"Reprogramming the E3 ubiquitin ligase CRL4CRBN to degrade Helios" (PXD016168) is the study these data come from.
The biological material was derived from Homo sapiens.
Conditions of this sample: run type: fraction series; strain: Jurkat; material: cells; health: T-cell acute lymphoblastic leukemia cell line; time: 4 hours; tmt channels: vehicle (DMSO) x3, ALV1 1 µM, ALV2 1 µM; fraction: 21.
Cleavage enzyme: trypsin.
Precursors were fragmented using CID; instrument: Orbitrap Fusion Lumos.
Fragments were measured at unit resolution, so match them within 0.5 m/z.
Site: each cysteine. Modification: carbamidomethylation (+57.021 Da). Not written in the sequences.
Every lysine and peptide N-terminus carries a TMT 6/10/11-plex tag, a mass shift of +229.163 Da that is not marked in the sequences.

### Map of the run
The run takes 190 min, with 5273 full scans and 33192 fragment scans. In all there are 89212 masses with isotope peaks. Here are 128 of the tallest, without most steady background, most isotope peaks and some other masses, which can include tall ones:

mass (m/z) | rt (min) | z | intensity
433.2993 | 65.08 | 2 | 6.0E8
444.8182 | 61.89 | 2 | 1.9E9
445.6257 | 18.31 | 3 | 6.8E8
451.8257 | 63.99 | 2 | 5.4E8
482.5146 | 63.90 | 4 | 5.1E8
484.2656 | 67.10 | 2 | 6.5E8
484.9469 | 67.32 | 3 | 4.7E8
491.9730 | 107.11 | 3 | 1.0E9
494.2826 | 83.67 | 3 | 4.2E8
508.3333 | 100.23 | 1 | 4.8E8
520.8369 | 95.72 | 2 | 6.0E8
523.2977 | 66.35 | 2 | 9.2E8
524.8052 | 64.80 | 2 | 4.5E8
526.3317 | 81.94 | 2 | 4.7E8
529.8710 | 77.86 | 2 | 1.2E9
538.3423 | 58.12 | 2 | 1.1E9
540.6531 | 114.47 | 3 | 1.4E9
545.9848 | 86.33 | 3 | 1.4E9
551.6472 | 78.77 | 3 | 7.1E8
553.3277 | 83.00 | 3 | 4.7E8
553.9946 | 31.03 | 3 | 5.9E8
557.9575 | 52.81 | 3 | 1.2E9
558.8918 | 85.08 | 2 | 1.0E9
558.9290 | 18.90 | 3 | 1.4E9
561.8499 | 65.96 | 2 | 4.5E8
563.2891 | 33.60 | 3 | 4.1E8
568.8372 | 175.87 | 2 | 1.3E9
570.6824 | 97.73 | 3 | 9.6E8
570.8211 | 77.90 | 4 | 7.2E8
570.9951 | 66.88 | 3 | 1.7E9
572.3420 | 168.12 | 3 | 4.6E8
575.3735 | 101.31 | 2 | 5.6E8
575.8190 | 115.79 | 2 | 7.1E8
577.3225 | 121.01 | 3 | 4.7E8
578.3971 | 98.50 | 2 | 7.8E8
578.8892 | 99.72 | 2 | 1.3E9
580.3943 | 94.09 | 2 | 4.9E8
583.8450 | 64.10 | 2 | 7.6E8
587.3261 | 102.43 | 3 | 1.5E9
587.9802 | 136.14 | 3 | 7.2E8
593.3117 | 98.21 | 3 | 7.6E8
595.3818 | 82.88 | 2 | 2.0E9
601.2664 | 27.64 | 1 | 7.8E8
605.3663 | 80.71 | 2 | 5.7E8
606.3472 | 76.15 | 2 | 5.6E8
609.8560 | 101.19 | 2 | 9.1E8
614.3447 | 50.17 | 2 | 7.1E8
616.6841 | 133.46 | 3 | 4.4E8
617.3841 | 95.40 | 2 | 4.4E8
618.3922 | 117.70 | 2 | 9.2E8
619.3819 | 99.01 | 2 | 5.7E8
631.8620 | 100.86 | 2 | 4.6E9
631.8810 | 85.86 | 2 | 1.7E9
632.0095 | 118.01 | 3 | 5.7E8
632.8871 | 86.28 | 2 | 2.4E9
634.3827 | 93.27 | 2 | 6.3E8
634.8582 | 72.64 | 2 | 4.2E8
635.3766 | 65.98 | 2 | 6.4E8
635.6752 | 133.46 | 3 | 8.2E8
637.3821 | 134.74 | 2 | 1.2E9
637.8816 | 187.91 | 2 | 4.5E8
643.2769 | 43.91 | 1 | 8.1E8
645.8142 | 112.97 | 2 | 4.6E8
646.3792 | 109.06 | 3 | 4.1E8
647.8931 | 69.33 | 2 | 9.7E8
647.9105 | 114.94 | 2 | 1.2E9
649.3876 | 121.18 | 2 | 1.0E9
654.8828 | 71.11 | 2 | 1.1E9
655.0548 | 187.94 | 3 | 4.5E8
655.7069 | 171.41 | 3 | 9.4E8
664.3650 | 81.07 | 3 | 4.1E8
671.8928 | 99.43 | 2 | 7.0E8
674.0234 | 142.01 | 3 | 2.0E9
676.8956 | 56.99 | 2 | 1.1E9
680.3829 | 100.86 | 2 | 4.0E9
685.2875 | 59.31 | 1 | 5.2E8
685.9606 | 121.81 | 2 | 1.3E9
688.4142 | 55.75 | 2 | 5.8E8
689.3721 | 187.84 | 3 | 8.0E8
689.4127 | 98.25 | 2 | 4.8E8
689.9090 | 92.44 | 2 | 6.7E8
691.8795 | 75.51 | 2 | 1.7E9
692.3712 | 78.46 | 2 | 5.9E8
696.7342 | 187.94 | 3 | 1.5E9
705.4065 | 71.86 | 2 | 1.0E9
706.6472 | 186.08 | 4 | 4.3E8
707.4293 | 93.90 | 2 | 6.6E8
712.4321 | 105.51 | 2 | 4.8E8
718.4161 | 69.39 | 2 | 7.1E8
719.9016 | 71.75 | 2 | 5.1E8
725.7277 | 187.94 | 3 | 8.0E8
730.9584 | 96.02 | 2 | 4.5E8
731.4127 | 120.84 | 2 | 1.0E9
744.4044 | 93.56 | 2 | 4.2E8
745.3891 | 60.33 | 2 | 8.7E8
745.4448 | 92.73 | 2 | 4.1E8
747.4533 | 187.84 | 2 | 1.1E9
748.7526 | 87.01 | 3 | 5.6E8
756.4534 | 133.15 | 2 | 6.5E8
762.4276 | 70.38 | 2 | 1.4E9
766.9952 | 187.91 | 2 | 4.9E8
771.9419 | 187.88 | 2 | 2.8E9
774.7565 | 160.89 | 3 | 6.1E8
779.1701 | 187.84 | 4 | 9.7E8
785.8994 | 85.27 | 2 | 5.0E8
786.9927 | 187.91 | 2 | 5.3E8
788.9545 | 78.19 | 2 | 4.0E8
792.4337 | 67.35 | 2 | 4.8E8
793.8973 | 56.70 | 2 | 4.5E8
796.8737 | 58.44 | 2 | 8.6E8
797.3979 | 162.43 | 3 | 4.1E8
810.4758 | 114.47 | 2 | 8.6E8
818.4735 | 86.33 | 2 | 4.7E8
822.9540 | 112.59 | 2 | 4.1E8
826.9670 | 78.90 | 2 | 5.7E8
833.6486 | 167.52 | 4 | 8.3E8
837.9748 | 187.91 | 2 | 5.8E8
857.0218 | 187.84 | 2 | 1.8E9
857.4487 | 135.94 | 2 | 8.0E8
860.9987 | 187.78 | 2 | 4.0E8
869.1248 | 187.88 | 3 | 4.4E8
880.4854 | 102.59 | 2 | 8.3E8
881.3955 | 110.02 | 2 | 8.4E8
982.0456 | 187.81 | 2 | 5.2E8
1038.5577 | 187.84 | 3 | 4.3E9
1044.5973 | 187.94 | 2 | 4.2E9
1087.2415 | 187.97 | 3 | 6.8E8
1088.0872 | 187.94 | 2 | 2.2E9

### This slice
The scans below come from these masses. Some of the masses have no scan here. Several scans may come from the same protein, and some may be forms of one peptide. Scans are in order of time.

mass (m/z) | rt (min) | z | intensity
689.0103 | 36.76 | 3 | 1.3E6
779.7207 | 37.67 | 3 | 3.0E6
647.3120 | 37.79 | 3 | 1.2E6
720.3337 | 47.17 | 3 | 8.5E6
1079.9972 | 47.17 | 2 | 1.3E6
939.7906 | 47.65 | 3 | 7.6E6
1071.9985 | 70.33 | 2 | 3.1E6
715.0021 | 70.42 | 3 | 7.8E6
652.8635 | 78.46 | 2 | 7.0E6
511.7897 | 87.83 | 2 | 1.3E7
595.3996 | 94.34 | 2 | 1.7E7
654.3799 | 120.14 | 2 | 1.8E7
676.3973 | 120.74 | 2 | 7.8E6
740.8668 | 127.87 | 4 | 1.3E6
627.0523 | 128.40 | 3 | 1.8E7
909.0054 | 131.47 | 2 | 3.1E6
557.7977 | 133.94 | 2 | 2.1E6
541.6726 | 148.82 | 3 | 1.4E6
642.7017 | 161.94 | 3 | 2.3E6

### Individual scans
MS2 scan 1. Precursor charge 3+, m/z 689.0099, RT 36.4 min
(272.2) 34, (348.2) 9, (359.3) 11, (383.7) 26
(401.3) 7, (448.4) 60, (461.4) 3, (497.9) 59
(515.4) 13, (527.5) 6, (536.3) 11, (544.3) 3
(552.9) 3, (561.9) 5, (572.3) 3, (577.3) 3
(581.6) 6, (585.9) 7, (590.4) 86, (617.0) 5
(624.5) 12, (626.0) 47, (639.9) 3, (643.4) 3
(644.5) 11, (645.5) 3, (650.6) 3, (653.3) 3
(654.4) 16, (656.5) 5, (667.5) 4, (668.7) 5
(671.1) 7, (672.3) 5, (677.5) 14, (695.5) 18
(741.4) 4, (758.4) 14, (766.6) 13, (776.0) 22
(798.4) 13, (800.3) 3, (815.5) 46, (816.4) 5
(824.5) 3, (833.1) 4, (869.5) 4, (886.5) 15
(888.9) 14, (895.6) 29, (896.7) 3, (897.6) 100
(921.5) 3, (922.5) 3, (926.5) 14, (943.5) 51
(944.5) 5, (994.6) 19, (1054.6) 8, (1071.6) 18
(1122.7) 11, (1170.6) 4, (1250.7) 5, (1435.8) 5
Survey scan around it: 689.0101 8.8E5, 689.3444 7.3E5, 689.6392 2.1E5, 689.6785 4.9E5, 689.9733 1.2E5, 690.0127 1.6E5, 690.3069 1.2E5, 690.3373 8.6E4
Interpretation: EPPAAAEVQGAGNENEPR
How sure: high
Runners-up: -
Source protein: Na(+)/H(+) exchange regulatory cofactor NHE-RF1 (NHERF1, O14745)
Peak labels: y2 = 272.2, b5(2+) = 348.2, b1 = 359.3, b6(2+) = 383.7, y3 = 401.3, b7(2+) = 448.4, b8(2+) = 497.9, y4 = 515.4, y10(2+) = 536.3, b9-H2O(2+) = 552.9, b9(2+) = 561.9, b10-H2O(2+) = 581.6, y11(2+) = 585.9, b10(2+) = 590.4, b11-H2O(2+) = 617.0, b4 = 624.5, b11(2+) = 626.0, y5 = 644.5, y12(2+) = 650.6, b12(2+) = 654.4, a5 = 667.5, b5-H2O = 677.5, b5 = 695.5, y6-NH3 = 741.4, y6 = 758.4, b6 = 766.6, b14(2+) = 776.0, y7-NH3 = 798.4, y7 = 815.5, y7 isotope = 816.4, b15(2+) = 833.1, y8-NH3 = 869.5, y8 = 886.5, b7 = 895.6, b7 isotope = 896.7, b16(2+) = 897.6, y9-NH3 = 926.5, y9 = 943.5, y9 isotope = 944.5, b8 = 994.6, y10-NH3 = 1054.6, y10 = 1071.6, b9 = 1122.7, y11 = 1170.6, b11 = 1250.7

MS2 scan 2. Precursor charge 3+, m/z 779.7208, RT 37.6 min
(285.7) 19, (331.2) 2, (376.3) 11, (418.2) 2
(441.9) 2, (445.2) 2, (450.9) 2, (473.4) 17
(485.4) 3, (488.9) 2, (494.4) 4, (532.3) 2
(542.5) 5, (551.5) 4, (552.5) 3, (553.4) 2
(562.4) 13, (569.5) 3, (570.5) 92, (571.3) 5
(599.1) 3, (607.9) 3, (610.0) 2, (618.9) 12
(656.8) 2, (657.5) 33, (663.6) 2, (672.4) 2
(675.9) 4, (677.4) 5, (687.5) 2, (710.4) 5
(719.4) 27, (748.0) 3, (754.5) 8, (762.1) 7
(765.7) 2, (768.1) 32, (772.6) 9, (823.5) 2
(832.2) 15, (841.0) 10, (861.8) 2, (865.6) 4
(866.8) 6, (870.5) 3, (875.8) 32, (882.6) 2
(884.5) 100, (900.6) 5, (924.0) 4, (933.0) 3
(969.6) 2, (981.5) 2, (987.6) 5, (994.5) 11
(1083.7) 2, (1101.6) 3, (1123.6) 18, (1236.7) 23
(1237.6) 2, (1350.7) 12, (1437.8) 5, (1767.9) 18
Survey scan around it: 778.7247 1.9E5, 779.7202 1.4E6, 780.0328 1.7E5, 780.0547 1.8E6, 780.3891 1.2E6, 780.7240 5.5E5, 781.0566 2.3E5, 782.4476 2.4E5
Interpretation: SASSDTSEELNSQDSPPK
How sure: high
Runners-up: -
Source protein: Na(+)/H(+) exchange regulatory cofactor NHE-RF1 (NHERF1, O14745)
Peak labels: y3(2+) = 285.7, y1 = 376.3, y6(2+) = 450.9, y2 = 473.4, y7(2+) = 494.4, y8(2+) = 551.5, b4 or b9(2+) = 562.4, y3 = 570.5, y3 isotope = 571.3, y9(2+) = 607.9, b10(2+) = 618.9, y4 = 657.5, b11(2+) = 675.9, b5 = 677.4, b12-H2O(2+) = 710.4, b12(2+) = 719.4, y5-H2O = 754.5, y5 = 772.6, b14-H2O(2+) = 832.2, b14(2+) = 841.0, b7 = 865.6, b15-H2O(2+) = 875.8, y6-H2O = 882.6, b15(2+) = 884.5, y6 = 900.6, b16(2+) = 933.0, y7-H2O = 969.6, y7 = 987.6, b8 = 994.5, y8-H2O = 1083.7, y8 = 1101.6, b9 = 1123.6, b10 = 1236.7, b10 isotope = 1237.6, b11 = 1350.7, b12 = 1437.8, b15 = 1767.9

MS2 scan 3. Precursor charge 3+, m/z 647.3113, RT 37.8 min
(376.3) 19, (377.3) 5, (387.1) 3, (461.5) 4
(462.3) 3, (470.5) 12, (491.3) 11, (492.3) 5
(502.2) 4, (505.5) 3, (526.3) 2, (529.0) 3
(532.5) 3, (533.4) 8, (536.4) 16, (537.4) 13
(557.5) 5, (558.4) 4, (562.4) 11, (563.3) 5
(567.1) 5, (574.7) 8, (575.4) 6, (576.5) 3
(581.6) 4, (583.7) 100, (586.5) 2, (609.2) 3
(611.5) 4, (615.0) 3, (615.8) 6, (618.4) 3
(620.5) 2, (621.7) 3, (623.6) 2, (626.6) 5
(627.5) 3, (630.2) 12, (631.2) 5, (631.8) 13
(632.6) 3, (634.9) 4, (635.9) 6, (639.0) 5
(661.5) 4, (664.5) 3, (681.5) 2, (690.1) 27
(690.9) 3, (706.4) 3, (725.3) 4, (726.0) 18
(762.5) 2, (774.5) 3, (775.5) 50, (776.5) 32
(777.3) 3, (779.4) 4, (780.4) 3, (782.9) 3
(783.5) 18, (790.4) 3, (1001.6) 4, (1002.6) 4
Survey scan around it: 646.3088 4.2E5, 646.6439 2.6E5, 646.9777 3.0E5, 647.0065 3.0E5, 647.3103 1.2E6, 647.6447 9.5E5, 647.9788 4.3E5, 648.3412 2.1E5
Interpretation: SSELEPECDQCK
How sure: high
Runners-up: -
Source protein: Multiple epidermal growth factor-like domains protein 9 (MEGF9, Q9H1U4)
Peak labels: y1 = 376.3, y1 isotope = 377.3, y5(2+) = 470.5, b3 = 533.4, y2 = 536.4, y7-H2O(2+) or y7-NH3(2+) = 574.7, y7(2+) = 583.7, b9-H2O(2+) = 630.2, y3 = 664.5, b5 = 775.5, b5 isotope = 776.5, y4 = 779.4, y4 isotope = 780.4, b7 = 1001.6

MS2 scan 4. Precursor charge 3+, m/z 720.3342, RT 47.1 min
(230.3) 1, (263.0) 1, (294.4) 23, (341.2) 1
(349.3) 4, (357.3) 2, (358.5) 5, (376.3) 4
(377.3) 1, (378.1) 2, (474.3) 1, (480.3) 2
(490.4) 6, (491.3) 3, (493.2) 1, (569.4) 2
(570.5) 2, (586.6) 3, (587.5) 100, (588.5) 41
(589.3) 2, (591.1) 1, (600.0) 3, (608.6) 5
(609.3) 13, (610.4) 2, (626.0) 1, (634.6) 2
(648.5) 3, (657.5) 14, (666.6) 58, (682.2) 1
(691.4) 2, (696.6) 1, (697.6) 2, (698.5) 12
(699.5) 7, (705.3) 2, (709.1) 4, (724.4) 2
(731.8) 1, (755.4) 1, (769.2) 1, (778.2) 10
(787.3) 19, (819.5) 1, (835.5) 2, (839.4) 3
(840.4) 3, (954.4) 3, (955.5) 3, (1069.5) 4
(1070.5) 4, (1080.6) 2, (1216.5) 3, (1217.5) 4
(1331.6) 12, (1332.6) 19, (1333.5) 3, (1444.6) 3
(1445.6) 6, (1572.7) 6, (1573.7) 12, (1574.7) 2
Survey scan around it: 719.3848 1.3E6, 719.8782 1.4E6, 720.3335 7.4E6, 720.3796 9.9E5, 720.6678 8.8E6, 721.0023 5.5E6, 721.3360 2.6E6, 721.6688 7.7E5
Interpretation: SYEDDDDM[Oxidation]DLQPNK
How sure: high
Runners-up: -
Source protein: Mini-chromosome maintenance complex-binding protein (MCMBP, Q9BTE3)
Peak labels: y3(2+) = 294.4, y1 = 376.3, y1 isotope = 377.3, b2 = 480.3, y2 = 490.4, y3 = 587.5, y3 isotope = 588.5, b8-H2O(2+) = 600.0, b9-H2O(2+) = 657.5, b9(2+) = 666.6, y4-NH3 = 698.5, b4 = 724.4, b11-H2O(2+) or b11-NH3(2+) = 778.2, b11(2+) = 787.3, b5 = 839.4, b6 = 954.4, b7 = 1069.5, b8 = 1216.5, b9 = 1331.6, b10 = 1444.6, b11 = 1572.7

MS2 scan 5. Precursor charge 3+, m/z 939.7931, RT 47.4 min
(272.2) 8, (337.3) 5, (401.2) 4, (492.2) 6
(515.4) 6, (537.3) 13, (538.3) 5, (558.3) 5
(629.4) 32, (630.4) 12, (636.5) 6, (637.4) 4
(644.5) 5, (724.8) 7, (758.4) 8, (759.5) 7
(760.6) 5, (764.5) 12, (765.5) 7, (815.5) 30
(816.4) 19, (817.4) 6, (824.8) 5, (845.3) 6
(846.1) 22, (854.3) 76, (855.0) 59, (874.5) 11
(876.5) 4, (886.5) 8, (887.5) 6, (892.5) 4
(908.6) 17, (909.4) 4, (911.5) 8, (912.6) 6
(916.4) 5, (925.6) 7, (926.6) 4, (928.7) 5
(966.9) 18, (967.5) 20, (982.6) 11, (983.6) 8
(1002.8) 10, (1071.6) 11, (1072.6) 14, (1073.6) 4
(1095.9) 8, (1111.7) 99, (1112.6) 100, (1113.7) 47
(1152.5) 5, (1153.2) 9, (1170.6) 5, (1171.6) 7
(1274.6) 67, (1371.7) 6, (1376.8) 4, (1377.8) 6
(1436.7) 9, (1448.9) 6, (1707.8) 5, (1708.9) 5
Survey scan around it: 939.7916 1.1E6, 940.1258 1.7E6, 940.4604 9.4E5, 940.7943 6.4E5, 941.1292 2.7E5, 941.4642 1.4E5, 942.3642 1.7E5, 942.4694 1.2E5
Relative to scan 1, this peptide measures about 752.35 Da heavier. Shared peaks include that scan's y3, y4, y5, y6, y7, y8, y10 and y11. Moved by the same mass, divided by the ion's charge: scan 1's b1 to 1111.7 (b9 here), b4 to 1376.8 (b12 here), b10(2+) to 966.9 (b18(2+) here).
Interpretation: AQEAPGQAEPPAAAEVQGAGNENEPR
How sure: high
Runners-up: -
Source protein: Na(+)/H(+) exchange regulatory cofactor NHE-RF1 (NHERF1, O14745)
Peak labels: y2 = 272.2, y3 = 401.2, y4 = 515.4, b3 = 558.3, b4 = 629.4, b4 isotope = 630.4, y5 = 644.5, y6 = 758.4, y7 = 815.5, y7 isotope = 816.4, y17(2+) = 854.3, y8 = 886.5, b7 = 911.5, y9-H2O = 925.6, b18(2+) = 966.9, b8 = 982.6, b8 isotope = 983.6, y10 = 1071.6, b9 = 1111.7, y11 = 1170.6, b12 = 1376.8

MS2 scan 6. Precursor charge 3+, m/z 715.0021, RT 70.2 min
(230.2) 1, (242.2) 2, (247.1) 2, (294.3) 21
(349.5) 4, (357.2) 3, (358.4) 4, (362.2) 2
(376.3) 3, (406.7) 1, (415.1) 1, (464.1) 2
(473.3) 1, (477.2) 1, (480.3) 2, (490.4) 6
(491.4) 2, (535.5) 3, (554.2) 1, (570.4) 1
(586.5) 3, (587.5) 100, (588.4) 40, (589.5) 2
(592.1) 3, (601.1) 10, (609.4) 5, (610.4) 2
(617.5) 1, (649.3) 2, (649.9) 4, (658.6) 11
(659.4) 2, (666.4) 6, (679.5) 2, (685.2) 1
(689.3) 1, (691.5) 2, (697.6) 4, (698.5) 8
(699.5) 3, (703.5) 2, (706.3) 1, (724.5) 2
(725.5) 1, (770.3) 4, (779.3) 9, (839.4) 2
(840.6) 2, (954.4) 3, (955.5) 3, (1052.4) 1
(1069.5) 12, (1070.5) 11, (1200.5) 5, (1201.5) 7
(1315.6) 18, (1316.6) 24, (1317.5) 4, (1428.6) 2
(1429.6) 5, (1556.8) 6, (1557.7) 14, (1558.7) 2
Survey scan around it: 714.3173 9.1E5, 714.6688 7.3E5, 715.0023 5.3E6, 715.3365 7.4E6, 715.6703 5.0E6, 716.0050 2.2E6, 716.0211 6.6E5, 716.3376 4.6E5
Compared with scan 4, the neutral mass is about 16.00 Da lighter. The peaks in common include scan 4's b2, b5, b6, b7, y1, y2, y3 and y3(2+). Moved by the same mass, divided by the ion's charge: scan 4's b8 to 1200.5, b9 to 1315.6, b9(2+) to 658.6, b10 to 1428.6, b11 to 1556.8.
Interpretation: SYEDDDDMDLQPNK
How sure: high
Runners-up: -
Source protein: Mini-chromosome maintenance complex-binding protein (MCMBP, Q9BTE3)
Peak labels: y3(2+) = 294.3, y1 = 376.3, b2 = 480.3, y2 = 490.4, y2 isotope = 491.4, b7(2+) = 535.5, y8-H2O(2+) = 586.5, y3 = 587.5, y3 isotope = 588.4, b8(2+) = 601.1, b3 = 609.4, b3 isotope = 610.4, b9(2+) = 658.6, y4-H2O = 697.6, y4-NH3 = 698.5, y4-NH3 isotope = 699.5, b11(2+) = 779.3, b5 = 839.4, b6 = 954.4, b7 = 1069.5, b8 = 1200.5, b9 = 1315.6, b10 = 1428.6, b11 = 1556.8

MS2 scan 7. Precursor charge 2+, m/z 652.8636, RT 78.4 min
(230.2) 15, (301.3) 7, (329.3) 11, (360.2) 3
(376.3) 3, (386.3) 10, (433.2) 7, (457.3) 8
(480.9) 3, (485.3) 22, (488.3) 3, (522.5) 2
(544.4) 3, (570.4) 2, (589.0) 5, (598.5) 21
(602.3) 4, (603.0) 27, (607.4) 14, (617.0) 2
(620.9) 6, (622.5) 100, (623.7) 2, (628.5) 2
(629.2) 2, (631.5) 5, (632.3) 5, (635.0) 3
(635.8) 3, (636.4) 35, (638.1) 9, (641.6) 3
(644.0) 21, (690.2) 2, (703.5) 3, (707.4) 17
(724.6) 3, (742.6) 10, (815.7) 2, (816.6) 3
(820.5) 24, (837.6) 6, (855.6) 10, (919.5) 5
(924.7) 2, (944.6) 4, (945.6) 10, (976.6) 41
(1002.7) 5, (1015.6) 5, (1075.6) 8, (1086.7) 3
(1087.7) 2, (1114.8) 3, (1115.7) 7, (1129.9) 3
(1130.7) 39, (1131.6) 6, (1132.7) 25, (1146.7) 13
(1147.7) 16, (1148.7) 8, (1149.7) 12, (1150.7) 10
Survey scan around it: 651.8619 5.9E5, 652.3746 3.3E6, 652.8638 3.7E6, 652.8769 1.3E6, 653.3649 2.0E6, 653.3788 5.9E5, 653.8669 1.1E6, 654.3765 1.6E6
Interpretation: VGVIGSICDR
How sure: high
Runners-up: -
Source protein: Multiple epidermal growth factor-like domains protein 9 (MEGF9, Q9H1U4)
Peak labels: a1 = 301.3, b1 = 329.3, b2 = 386.3, y3-NH3 = 433.2, a3 = 457.3, b3 = 485.3, b4 = 598.5, y5-H2O = 632.3, precursor-H2O(2+) = 644.0, y6 = 707.4, b6-H2O = 724.6, b6 = 742.6, y7 = 820.5, b7-H2O = 837.6, b7 = 855.6, y8 = 919.5, y9 = 976.6, b8 = 1015.6, b9 = 1130.7, b9 isotope = 1131.6

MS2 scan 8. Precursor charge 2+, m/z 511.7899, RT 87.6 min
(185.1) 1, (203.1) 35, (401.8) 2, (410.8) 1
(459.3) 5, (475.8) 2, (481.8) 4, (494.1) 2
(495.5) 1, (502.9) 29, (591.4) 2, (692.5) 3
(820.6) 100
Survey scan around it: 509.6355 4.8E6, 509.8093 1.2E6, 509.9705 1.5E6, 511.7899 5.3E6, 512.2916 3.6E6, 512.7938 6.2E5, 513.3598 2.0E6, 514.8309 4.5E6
Interpretation: ITFTQPS
How sure: high
Runners-up: -
Source protein: Structural maintenance of chromosomes protein 5 (SMC5, Q8IY18)
Peak labels: y2 = 203.1, precursor-H2O(2+) = 502.9, b3 = 591.4, b4 = 692.5, b5 = 820.6

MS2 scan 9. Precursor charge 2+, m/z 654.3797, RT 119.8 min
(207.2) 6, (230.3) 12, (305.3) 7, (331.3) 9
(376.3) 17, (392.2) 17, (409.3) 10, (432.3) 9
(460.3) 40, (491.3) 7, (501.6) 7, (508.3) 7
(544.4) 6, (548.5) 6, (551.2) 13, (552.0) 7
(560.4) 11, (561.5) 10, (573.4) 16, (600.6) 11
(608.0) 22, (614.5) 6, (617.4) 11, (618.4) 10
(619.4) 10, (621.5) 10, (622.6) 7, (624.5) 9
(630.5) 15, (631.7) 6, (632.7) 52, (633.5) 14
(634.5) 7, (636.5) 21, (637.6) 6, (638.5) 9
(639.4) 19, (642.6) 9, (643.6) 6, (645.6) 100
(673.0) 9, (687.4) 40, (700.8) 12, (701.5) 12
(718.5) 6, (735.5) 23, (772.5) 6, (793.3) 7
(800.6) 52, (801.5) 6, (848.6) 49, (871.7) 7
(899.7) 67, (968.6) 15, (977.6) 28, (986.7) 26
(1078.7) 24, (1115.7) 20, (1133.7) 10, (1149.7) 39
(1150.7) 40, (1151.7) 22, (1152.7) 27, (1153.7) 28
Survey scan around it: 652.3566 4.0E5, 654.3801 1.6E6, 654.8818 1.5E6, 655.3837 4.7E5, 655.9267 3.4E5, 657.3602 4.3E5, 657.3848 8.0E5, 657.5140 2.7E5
Interpretation: TEINLVSFR
How sure: high
Runners-up: -
Source protein: Pre-mRNA-splicing factor CWC22 homolog (CWC22, Q9HCG8)
Peak labels: y2-NH3 = 305.3, b1 = 331.3, y3-NH3 = 392.2, y3 = 409.3, a2 = 432.3, b2 = 460.3, y4-NH3 = 491.3, y4 = 508.3, b3 = 573.4, y5 = 621.5, precursor-H2O(2+) = 645.6, b4 = 687.4, y6-NH3 = 718.5, y6 = 735.5, a5 = 772.5, b5 = 800.6, b5 isotope = 801.5, y7 = 848.6, a6 = 871.7, b6 = 899.7, b7-H2O = 968.6, y8 = 977.6, b7 = 986.7, b8-H2O = 1115.7, b8 = 1133.7

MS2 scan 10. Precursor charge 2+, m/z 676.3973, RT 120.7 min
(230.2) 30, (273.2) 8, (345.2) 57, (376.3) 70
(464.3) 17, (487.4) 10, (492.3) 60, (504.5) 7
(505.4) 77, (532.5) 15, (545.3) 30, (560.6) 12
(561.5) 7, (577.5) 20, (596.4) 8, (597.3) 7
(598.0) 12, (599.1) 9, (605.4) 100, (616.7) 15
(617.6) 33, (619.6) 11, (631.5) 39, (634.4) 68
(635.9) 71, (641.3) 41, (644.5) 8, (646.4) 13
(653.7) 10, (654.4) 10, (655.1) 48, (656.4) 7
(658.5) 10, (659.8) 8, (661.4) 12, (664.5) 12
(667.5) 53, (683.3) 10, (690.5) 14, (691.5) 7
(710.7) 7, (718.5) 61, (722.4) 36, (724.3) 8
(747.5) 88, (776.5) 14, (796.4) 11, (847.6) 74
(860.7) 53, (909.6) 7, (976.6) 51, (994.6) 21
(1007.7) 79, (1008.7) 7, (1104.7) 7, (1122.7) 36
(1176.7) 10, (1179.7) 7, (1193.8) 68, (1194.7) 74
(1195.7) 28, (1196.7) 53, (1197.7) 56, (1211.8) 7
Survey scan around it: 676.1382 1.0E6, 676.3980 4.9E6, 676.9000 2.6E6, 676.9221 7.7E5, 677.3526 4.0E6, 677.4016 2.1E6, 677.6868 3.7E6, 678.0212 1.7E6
Interpretation: DFLLEEK
How sure: high
Runners-up: -
Source protein: Inhibitor of Bruton tyrosine kinase (IBTK, Q9P2D0)
Peak labels: b1 = 345.2, y1 = 376.3, a2 = 464.3, y2-H2O = 487.4, b2 = 492.3, y6(2+) = 504.5, y2 = 505.4, a3 = 577.5, b3 = 605.4, y3 = 634.4, precursor-H2O(2+) = 667.5, a4 = 690.5, b4 = 718.5, y4 = 747.5, b5 = 847.6, y5 = 860.7, b6 = 976.6, y6 = 1007.7, y6 isotope = 1008.7

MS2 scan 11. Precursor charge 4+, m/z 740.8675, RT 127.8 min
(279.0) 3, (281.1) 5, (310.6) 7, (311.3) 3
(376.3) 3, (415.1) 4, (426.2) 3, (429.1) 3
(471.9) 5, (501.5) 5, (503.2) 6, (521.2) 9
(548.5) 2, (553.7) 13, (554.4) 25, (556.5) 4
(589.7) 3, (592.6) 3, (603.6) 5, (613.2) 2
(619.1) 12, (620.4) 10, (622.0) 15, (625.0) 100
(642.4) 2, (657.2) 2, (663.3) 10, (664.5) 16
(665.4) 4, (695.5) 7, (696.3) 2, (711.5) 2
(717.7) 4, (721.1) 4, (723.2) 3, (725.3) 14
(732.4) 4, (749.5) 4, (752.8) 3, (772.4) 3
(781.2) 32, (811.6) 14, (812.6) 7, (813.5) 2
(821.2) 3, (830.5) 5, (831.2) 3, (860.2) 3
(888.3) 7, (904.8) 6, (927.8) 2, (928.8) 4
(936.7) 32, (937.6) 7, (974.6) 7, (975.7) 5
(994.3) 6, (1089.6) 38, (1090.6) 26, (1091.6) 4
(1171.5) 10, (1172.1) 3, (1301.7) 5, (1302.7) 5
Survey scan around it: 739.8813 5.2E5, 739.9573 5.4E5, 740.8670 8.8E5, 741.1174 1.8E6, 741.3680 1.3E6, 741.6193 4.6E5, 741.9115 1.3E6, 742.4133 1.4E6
Interpretation: TVAYFYDPDVGNFHYGAGHPM[Oxidation]K
How sure: high
Runners-up: -
Source protein: Histone deacetylase 3 (HDAC3, O15379)
Peak labels: y1 = 376.3, y7(2+) = 471.9, b3 = 501.5, y12(3+) = 521.2, y13(3+) = 554.4, y3 = 620.4, y9(2+) = 622.0, y15(3+) = 625.0, y16(3+) = 663.3, b4 = 664.5, b4 isotope = 665.4, y10(2+) = 695.5, y12(2+) or b19(3+) = 781.2, b5 = 811.6, b5 isotope = 812.6, y13(2+) = 830.5, b14(2+) = 928.8, y15(2+) = 936.7, b6 = 974.6, b6 isotope = 975.7, y16(2+) = 994.3, b7 = 1089.6, b7 isotope = 1090.6, b19(2+) = 1171.5, b9 = 1301.7, b9 isotope = 1302.7

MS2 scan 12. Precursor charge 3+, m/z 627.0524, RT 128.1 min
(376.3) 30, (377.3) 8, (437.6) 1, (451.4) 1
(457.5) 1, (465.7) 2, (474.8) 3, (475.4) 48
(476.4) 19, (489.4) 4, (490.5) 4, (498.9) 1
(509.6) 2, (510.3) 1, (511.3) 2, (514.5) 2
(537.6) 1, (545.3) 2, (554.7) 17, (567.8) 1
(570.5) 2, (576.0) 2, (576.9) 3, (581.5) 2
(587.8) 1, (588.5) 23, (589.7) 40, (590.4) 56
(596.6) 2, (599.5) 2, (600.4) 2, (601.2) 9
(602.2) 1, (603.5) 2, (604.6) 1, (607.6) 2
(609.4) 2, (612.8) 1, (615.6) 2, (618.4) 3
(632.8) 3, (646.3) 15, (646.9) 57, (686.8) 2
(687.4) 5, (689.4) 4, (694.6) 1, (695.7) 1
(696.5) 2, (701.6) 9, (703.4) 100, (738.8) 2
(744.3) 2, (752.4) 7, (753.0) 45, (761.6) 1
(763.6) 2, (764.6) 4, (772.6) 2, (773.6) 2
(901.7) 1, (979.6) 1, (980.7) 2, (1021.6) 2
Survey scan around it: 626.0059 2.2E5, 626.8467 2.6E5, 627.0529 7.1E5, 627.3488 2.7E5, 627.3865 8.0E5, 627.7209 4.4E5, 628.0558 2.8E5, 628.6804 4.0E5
Interpretation: HIEELQQALIVK
How sure: high
Runners-up: -
Source protein: Structural maintenance of chromosomes protein 5 (SMC5, Q8IY18)
Peak labels: y1 = 376.3, y1 isotope = 377.3, y2 = 475.4, y2 isotope = 476.4, b6(2+) = 490.5, b7(2+) = 554.7, y3 = 588.5, b8(2+) = 589.7, b3 = 609.4, b9(2+) = 646.3, y4 = 701.6, b10(2+) = 703.4, y5 = 772.6, y5 isotope = 773.6

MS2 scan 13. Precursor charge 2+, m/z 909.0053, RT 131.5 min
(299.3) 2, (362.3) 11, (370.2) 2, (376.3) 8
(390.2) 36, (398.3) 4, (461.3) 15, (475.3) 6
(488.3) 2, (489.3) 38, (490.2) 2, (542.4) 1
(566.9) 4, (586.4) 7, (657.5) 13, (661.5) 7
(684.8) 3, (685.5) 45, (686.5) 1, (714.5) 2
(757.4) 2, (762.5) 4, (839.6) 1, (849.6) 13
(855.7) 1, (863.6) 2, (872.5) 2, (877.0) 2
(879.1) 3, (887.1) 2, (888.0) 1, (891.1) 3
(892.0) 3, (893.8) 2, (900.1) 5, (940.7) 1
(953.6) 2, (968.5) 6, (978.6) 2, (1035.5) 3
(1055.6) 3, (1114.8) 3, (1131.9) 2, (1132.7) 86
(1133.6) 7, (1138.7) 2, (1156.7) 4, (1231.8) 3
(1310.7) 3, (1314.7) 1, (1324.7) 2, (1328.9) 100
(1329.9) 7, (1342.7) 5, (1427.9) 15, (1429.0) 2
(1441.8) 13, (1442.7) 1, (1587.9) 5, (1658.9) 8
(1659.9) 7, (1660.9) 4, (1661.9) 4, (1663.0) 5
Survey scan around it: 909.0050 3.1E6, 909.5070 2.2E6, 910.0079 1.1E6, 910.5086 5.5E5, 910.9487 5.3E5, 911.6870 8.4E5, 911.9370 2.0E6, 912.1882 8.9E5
Interpretation: CVPVPGESTWVK
How sure: high
Runners-up: -
Source protein: Mini-chromosome maintenance complex-binding protein (MCMBP, Q9BTE3)
Peak labels: a1 = 362.3, y1 = 376.3, b1 = 390.2, a2 = 461.3, y2 = 475.3, b2 = 489.3, b2 isotope = 490.2, y8(2+) = 566.9, b3 = 586.4, a4 = 657.5, y3 = 661.5, b4 = 685.5, b4 isotope = 686.5, y4 = 762.5, b6 = 839.6, y5 = 849.6, precursor-H2O(2+) = 900.1, b7 = 968.5, y6 = 978.6, y7 = 1035.5, b8 = 1055.6, y8-H2O = 1114.8, y8 = 1132.7, y8 isotope = 1133.6, b9-H2O = 1138.7, b9 = 1156.7, y9 = 1231.8, y10-H2O = 1310.7, b10-H2O = 1324.7, y10 = 1328.9, y10 isotope = 1329.9, b10 = 1342.7, y11 = 1427.9, y11 isotope = 1429.0, b11 = 1441.8, b11 isotope = 1442.7

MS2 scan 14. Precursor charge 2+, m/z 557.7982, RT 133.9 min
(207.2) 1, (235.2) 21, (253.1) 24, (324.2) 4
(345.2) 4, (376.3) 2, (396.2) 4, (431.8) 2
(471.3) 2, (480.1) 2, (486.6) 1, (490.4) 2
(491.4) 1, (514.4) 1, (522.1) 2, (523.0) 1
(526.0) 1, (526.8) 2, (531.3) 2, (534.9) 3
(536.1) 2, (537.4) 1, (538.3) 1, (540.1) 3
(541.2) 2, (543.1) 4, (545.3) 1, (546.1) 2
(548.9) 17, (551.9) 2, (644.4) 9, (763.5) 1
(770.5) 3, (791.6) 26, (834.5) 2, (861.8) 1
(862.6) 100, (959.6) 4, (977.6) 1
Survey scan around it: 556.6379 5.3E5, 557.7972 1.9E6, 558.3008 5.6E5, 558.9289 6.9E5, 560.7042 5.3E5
Interpretation: unassigned

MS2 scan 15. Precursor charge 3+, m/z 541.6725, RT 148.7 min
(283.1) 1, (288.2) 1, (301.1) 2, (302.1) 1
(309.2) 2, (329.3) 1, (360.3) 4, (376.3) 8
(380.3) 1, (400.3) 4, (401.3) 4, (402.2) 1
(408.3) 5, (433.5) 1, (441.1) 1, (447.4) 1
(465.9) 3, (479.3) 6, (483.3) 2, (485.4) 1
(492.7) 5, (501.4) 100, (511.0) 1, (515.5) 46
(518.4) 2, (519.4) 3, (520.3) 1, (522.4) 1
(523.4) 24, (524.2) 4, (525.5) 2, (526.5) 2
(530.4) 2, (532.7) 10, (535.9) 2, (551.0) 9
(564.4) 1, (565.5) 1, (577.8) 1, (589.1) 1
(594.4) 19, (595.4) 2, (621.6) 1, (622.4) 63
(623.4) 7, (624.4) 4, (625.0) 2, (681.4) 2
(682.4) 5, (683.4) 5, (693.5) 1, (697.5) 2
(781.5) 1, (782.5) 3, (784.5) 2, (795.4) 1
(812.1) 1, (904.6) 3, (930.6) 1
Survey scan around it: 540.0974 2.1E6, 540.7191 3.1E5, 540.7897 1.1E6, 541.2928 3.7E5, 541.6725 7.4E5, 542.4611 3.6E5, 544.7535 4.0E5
Interpretation: VPPVPPNVAFK
How sure: high
Runners-up: -
Source protein: Metal-response element-binding transcription factor 2 (MTF2, Q9Y483)
Peak labels: b5(2+) = 360.3, y1 = 376.3, b2-H2O = 408.3, b7(2+) = 465.9, y7(2+) = 501.4, b8(2+) = 515.5, y2 or b3 = 523.4, y8(2+) or b9(2+) = 551.0, y3 = 594.4, y3 isotope = 595.4, b4 = 622.4, b4 isotope = 623.4, y6 = 904.6

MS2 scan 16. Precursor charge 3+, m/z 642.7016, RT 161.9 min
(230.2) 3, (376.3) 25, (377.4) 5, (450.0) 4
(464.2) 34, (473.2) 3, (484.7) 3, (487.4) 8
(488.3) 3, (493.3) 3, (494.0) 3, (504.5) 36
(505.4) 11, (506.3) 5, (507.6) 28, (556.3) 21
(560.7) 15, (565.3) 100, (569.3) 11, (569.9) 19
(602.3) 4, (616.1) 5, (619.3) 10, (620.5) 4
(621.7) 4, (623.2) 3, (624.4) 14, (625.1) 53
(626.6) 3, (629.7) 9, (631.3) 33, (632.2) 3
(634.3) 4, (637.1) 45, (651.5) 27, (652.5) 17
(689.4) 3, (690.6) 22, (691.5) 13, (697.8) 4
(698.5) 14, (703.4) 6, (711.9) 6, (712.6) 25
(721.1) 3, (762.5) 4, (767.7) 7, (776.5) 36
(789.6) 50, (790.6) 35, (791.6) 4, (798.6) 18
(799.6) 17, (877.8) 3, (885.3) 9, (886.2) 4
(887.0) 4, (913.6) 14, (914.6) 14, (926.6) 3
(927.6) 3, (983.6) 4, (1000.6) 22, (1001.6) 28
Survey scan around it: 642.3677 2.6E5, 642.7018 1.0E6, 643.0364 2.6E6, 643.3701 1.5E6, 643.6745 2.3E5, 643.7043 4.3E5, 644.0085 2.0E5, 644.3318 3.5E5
Interpretation: YILAVHSDFFQK
How sure: high
Runners-up: -
Source protein: Inhibitor of Bruton tyrosine kinase (IBTK, Q9P2D0)
Peak labels: y1 = 376.3, y1 isotope = 377.4, b6(2+) = 464.2, y2-NH3 = 487.4, y2 = 504.5, y2 isotope = 505.4, b7(2+) = 507.6, b8(2+) = 565.3, y7(2+) = 569.3, y8(2+) or b3 = 619.3, b9-H2O(2+) = 629.7, precursor-H2O(3+) = 637.1, y3 = 651.5, b4 = 690.6, b5 = 789.6, y4 = 798.6, y5 = 913.6, b6 = 926.6, y6-NH3 = 983.6, y6 = 1000.6

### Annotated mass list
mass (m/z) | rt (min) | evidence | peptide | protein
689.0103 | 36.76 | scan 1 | EPPAAAEVQGAGNENEPR | NHERF1
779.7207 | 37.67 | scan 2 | SASSDTSEELNSQDSPPK | NHERF1
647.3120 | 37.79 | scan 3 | SSELEPECDQCK | MEGF9
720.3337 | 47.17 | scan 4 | SYEDDDDM[Oxidation]DLQPNK | MCMBP
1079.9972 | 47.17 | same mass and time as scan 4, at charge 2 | SYEDDDDM[Oxidation]DLQPNK | MCMBP
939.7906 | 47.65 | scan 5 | AQEAPGQAEPPAAAEVQGAGNENEPR | NHERF1
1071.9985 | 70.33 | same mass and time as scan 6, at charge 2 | SYEDDDDMDLQPNK | MCMBP
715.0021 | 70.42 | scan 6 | SYEDDDDMDLQPNK | MCMBP
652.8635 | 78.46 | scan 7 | VGVIGSICDR | MEGF9
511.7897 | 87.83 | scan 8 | ITFTQPS | SMC5
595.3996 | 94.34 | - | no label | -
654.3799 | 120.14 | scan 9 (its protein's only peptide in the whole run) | TEINLVSFR | CWC22 (rests on one peptide)
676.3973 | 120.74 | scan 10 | DFLLEEK | IBTK
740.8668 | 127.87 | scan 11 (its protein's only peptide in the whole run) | TVAYFYDPDVGNFHYGAGHPM[Oxidation]K | HDAC3 (rests on one peptide)
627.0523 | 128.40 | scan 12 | HIEELQQALIVK | SMC5
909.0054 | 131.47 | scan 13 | CVPVPGESTWVK | MCMBP
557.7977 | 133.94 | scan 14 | no label | -
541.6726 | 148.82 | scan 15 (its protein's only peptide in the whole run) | VPPVPPNVAFK | MTF2 (rests on one peptide)
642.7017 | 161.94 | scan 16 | YILAVHSDFFQK | IBTK

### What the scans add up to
- Scans 1, 2 and 5: 3 peptides of Na(+)/H(+) exchange regulatory cofactor NHE-RF1 (NHERF1, O14745). These scans cover residues 113-138 and 288-305 of its 358 residues.
- Scans 3 and 7: 2 peptides of Multiple epidermal growth factor-like domains protein 9 (MEGF9, Q9H1U4). These scans cover residues 276-285 and 364-375 of its 602 residues.
- Scans 4, 6 and 13: 2 peptides of Mini-chromosome maintenance complex-binding protein (MCMBP, Q9BTE3). These scans cover residues 131-142 and 167-180 of its 642 residues.
- Scans 8 and 12: 2 peptides of Structural maintenance of chromosomes protein 5 (SMC5, Q8IY18). These scans cover residues 351-362 and 1095-1101 of its 1101 residues.
- Scans 10 and 16: 2 peptides of Inhibitor of Bruton tyrosine kinase (IBTK, Q9P2D0). These scans cover residues 580-591 and 1206-1212 of its 1353 residues.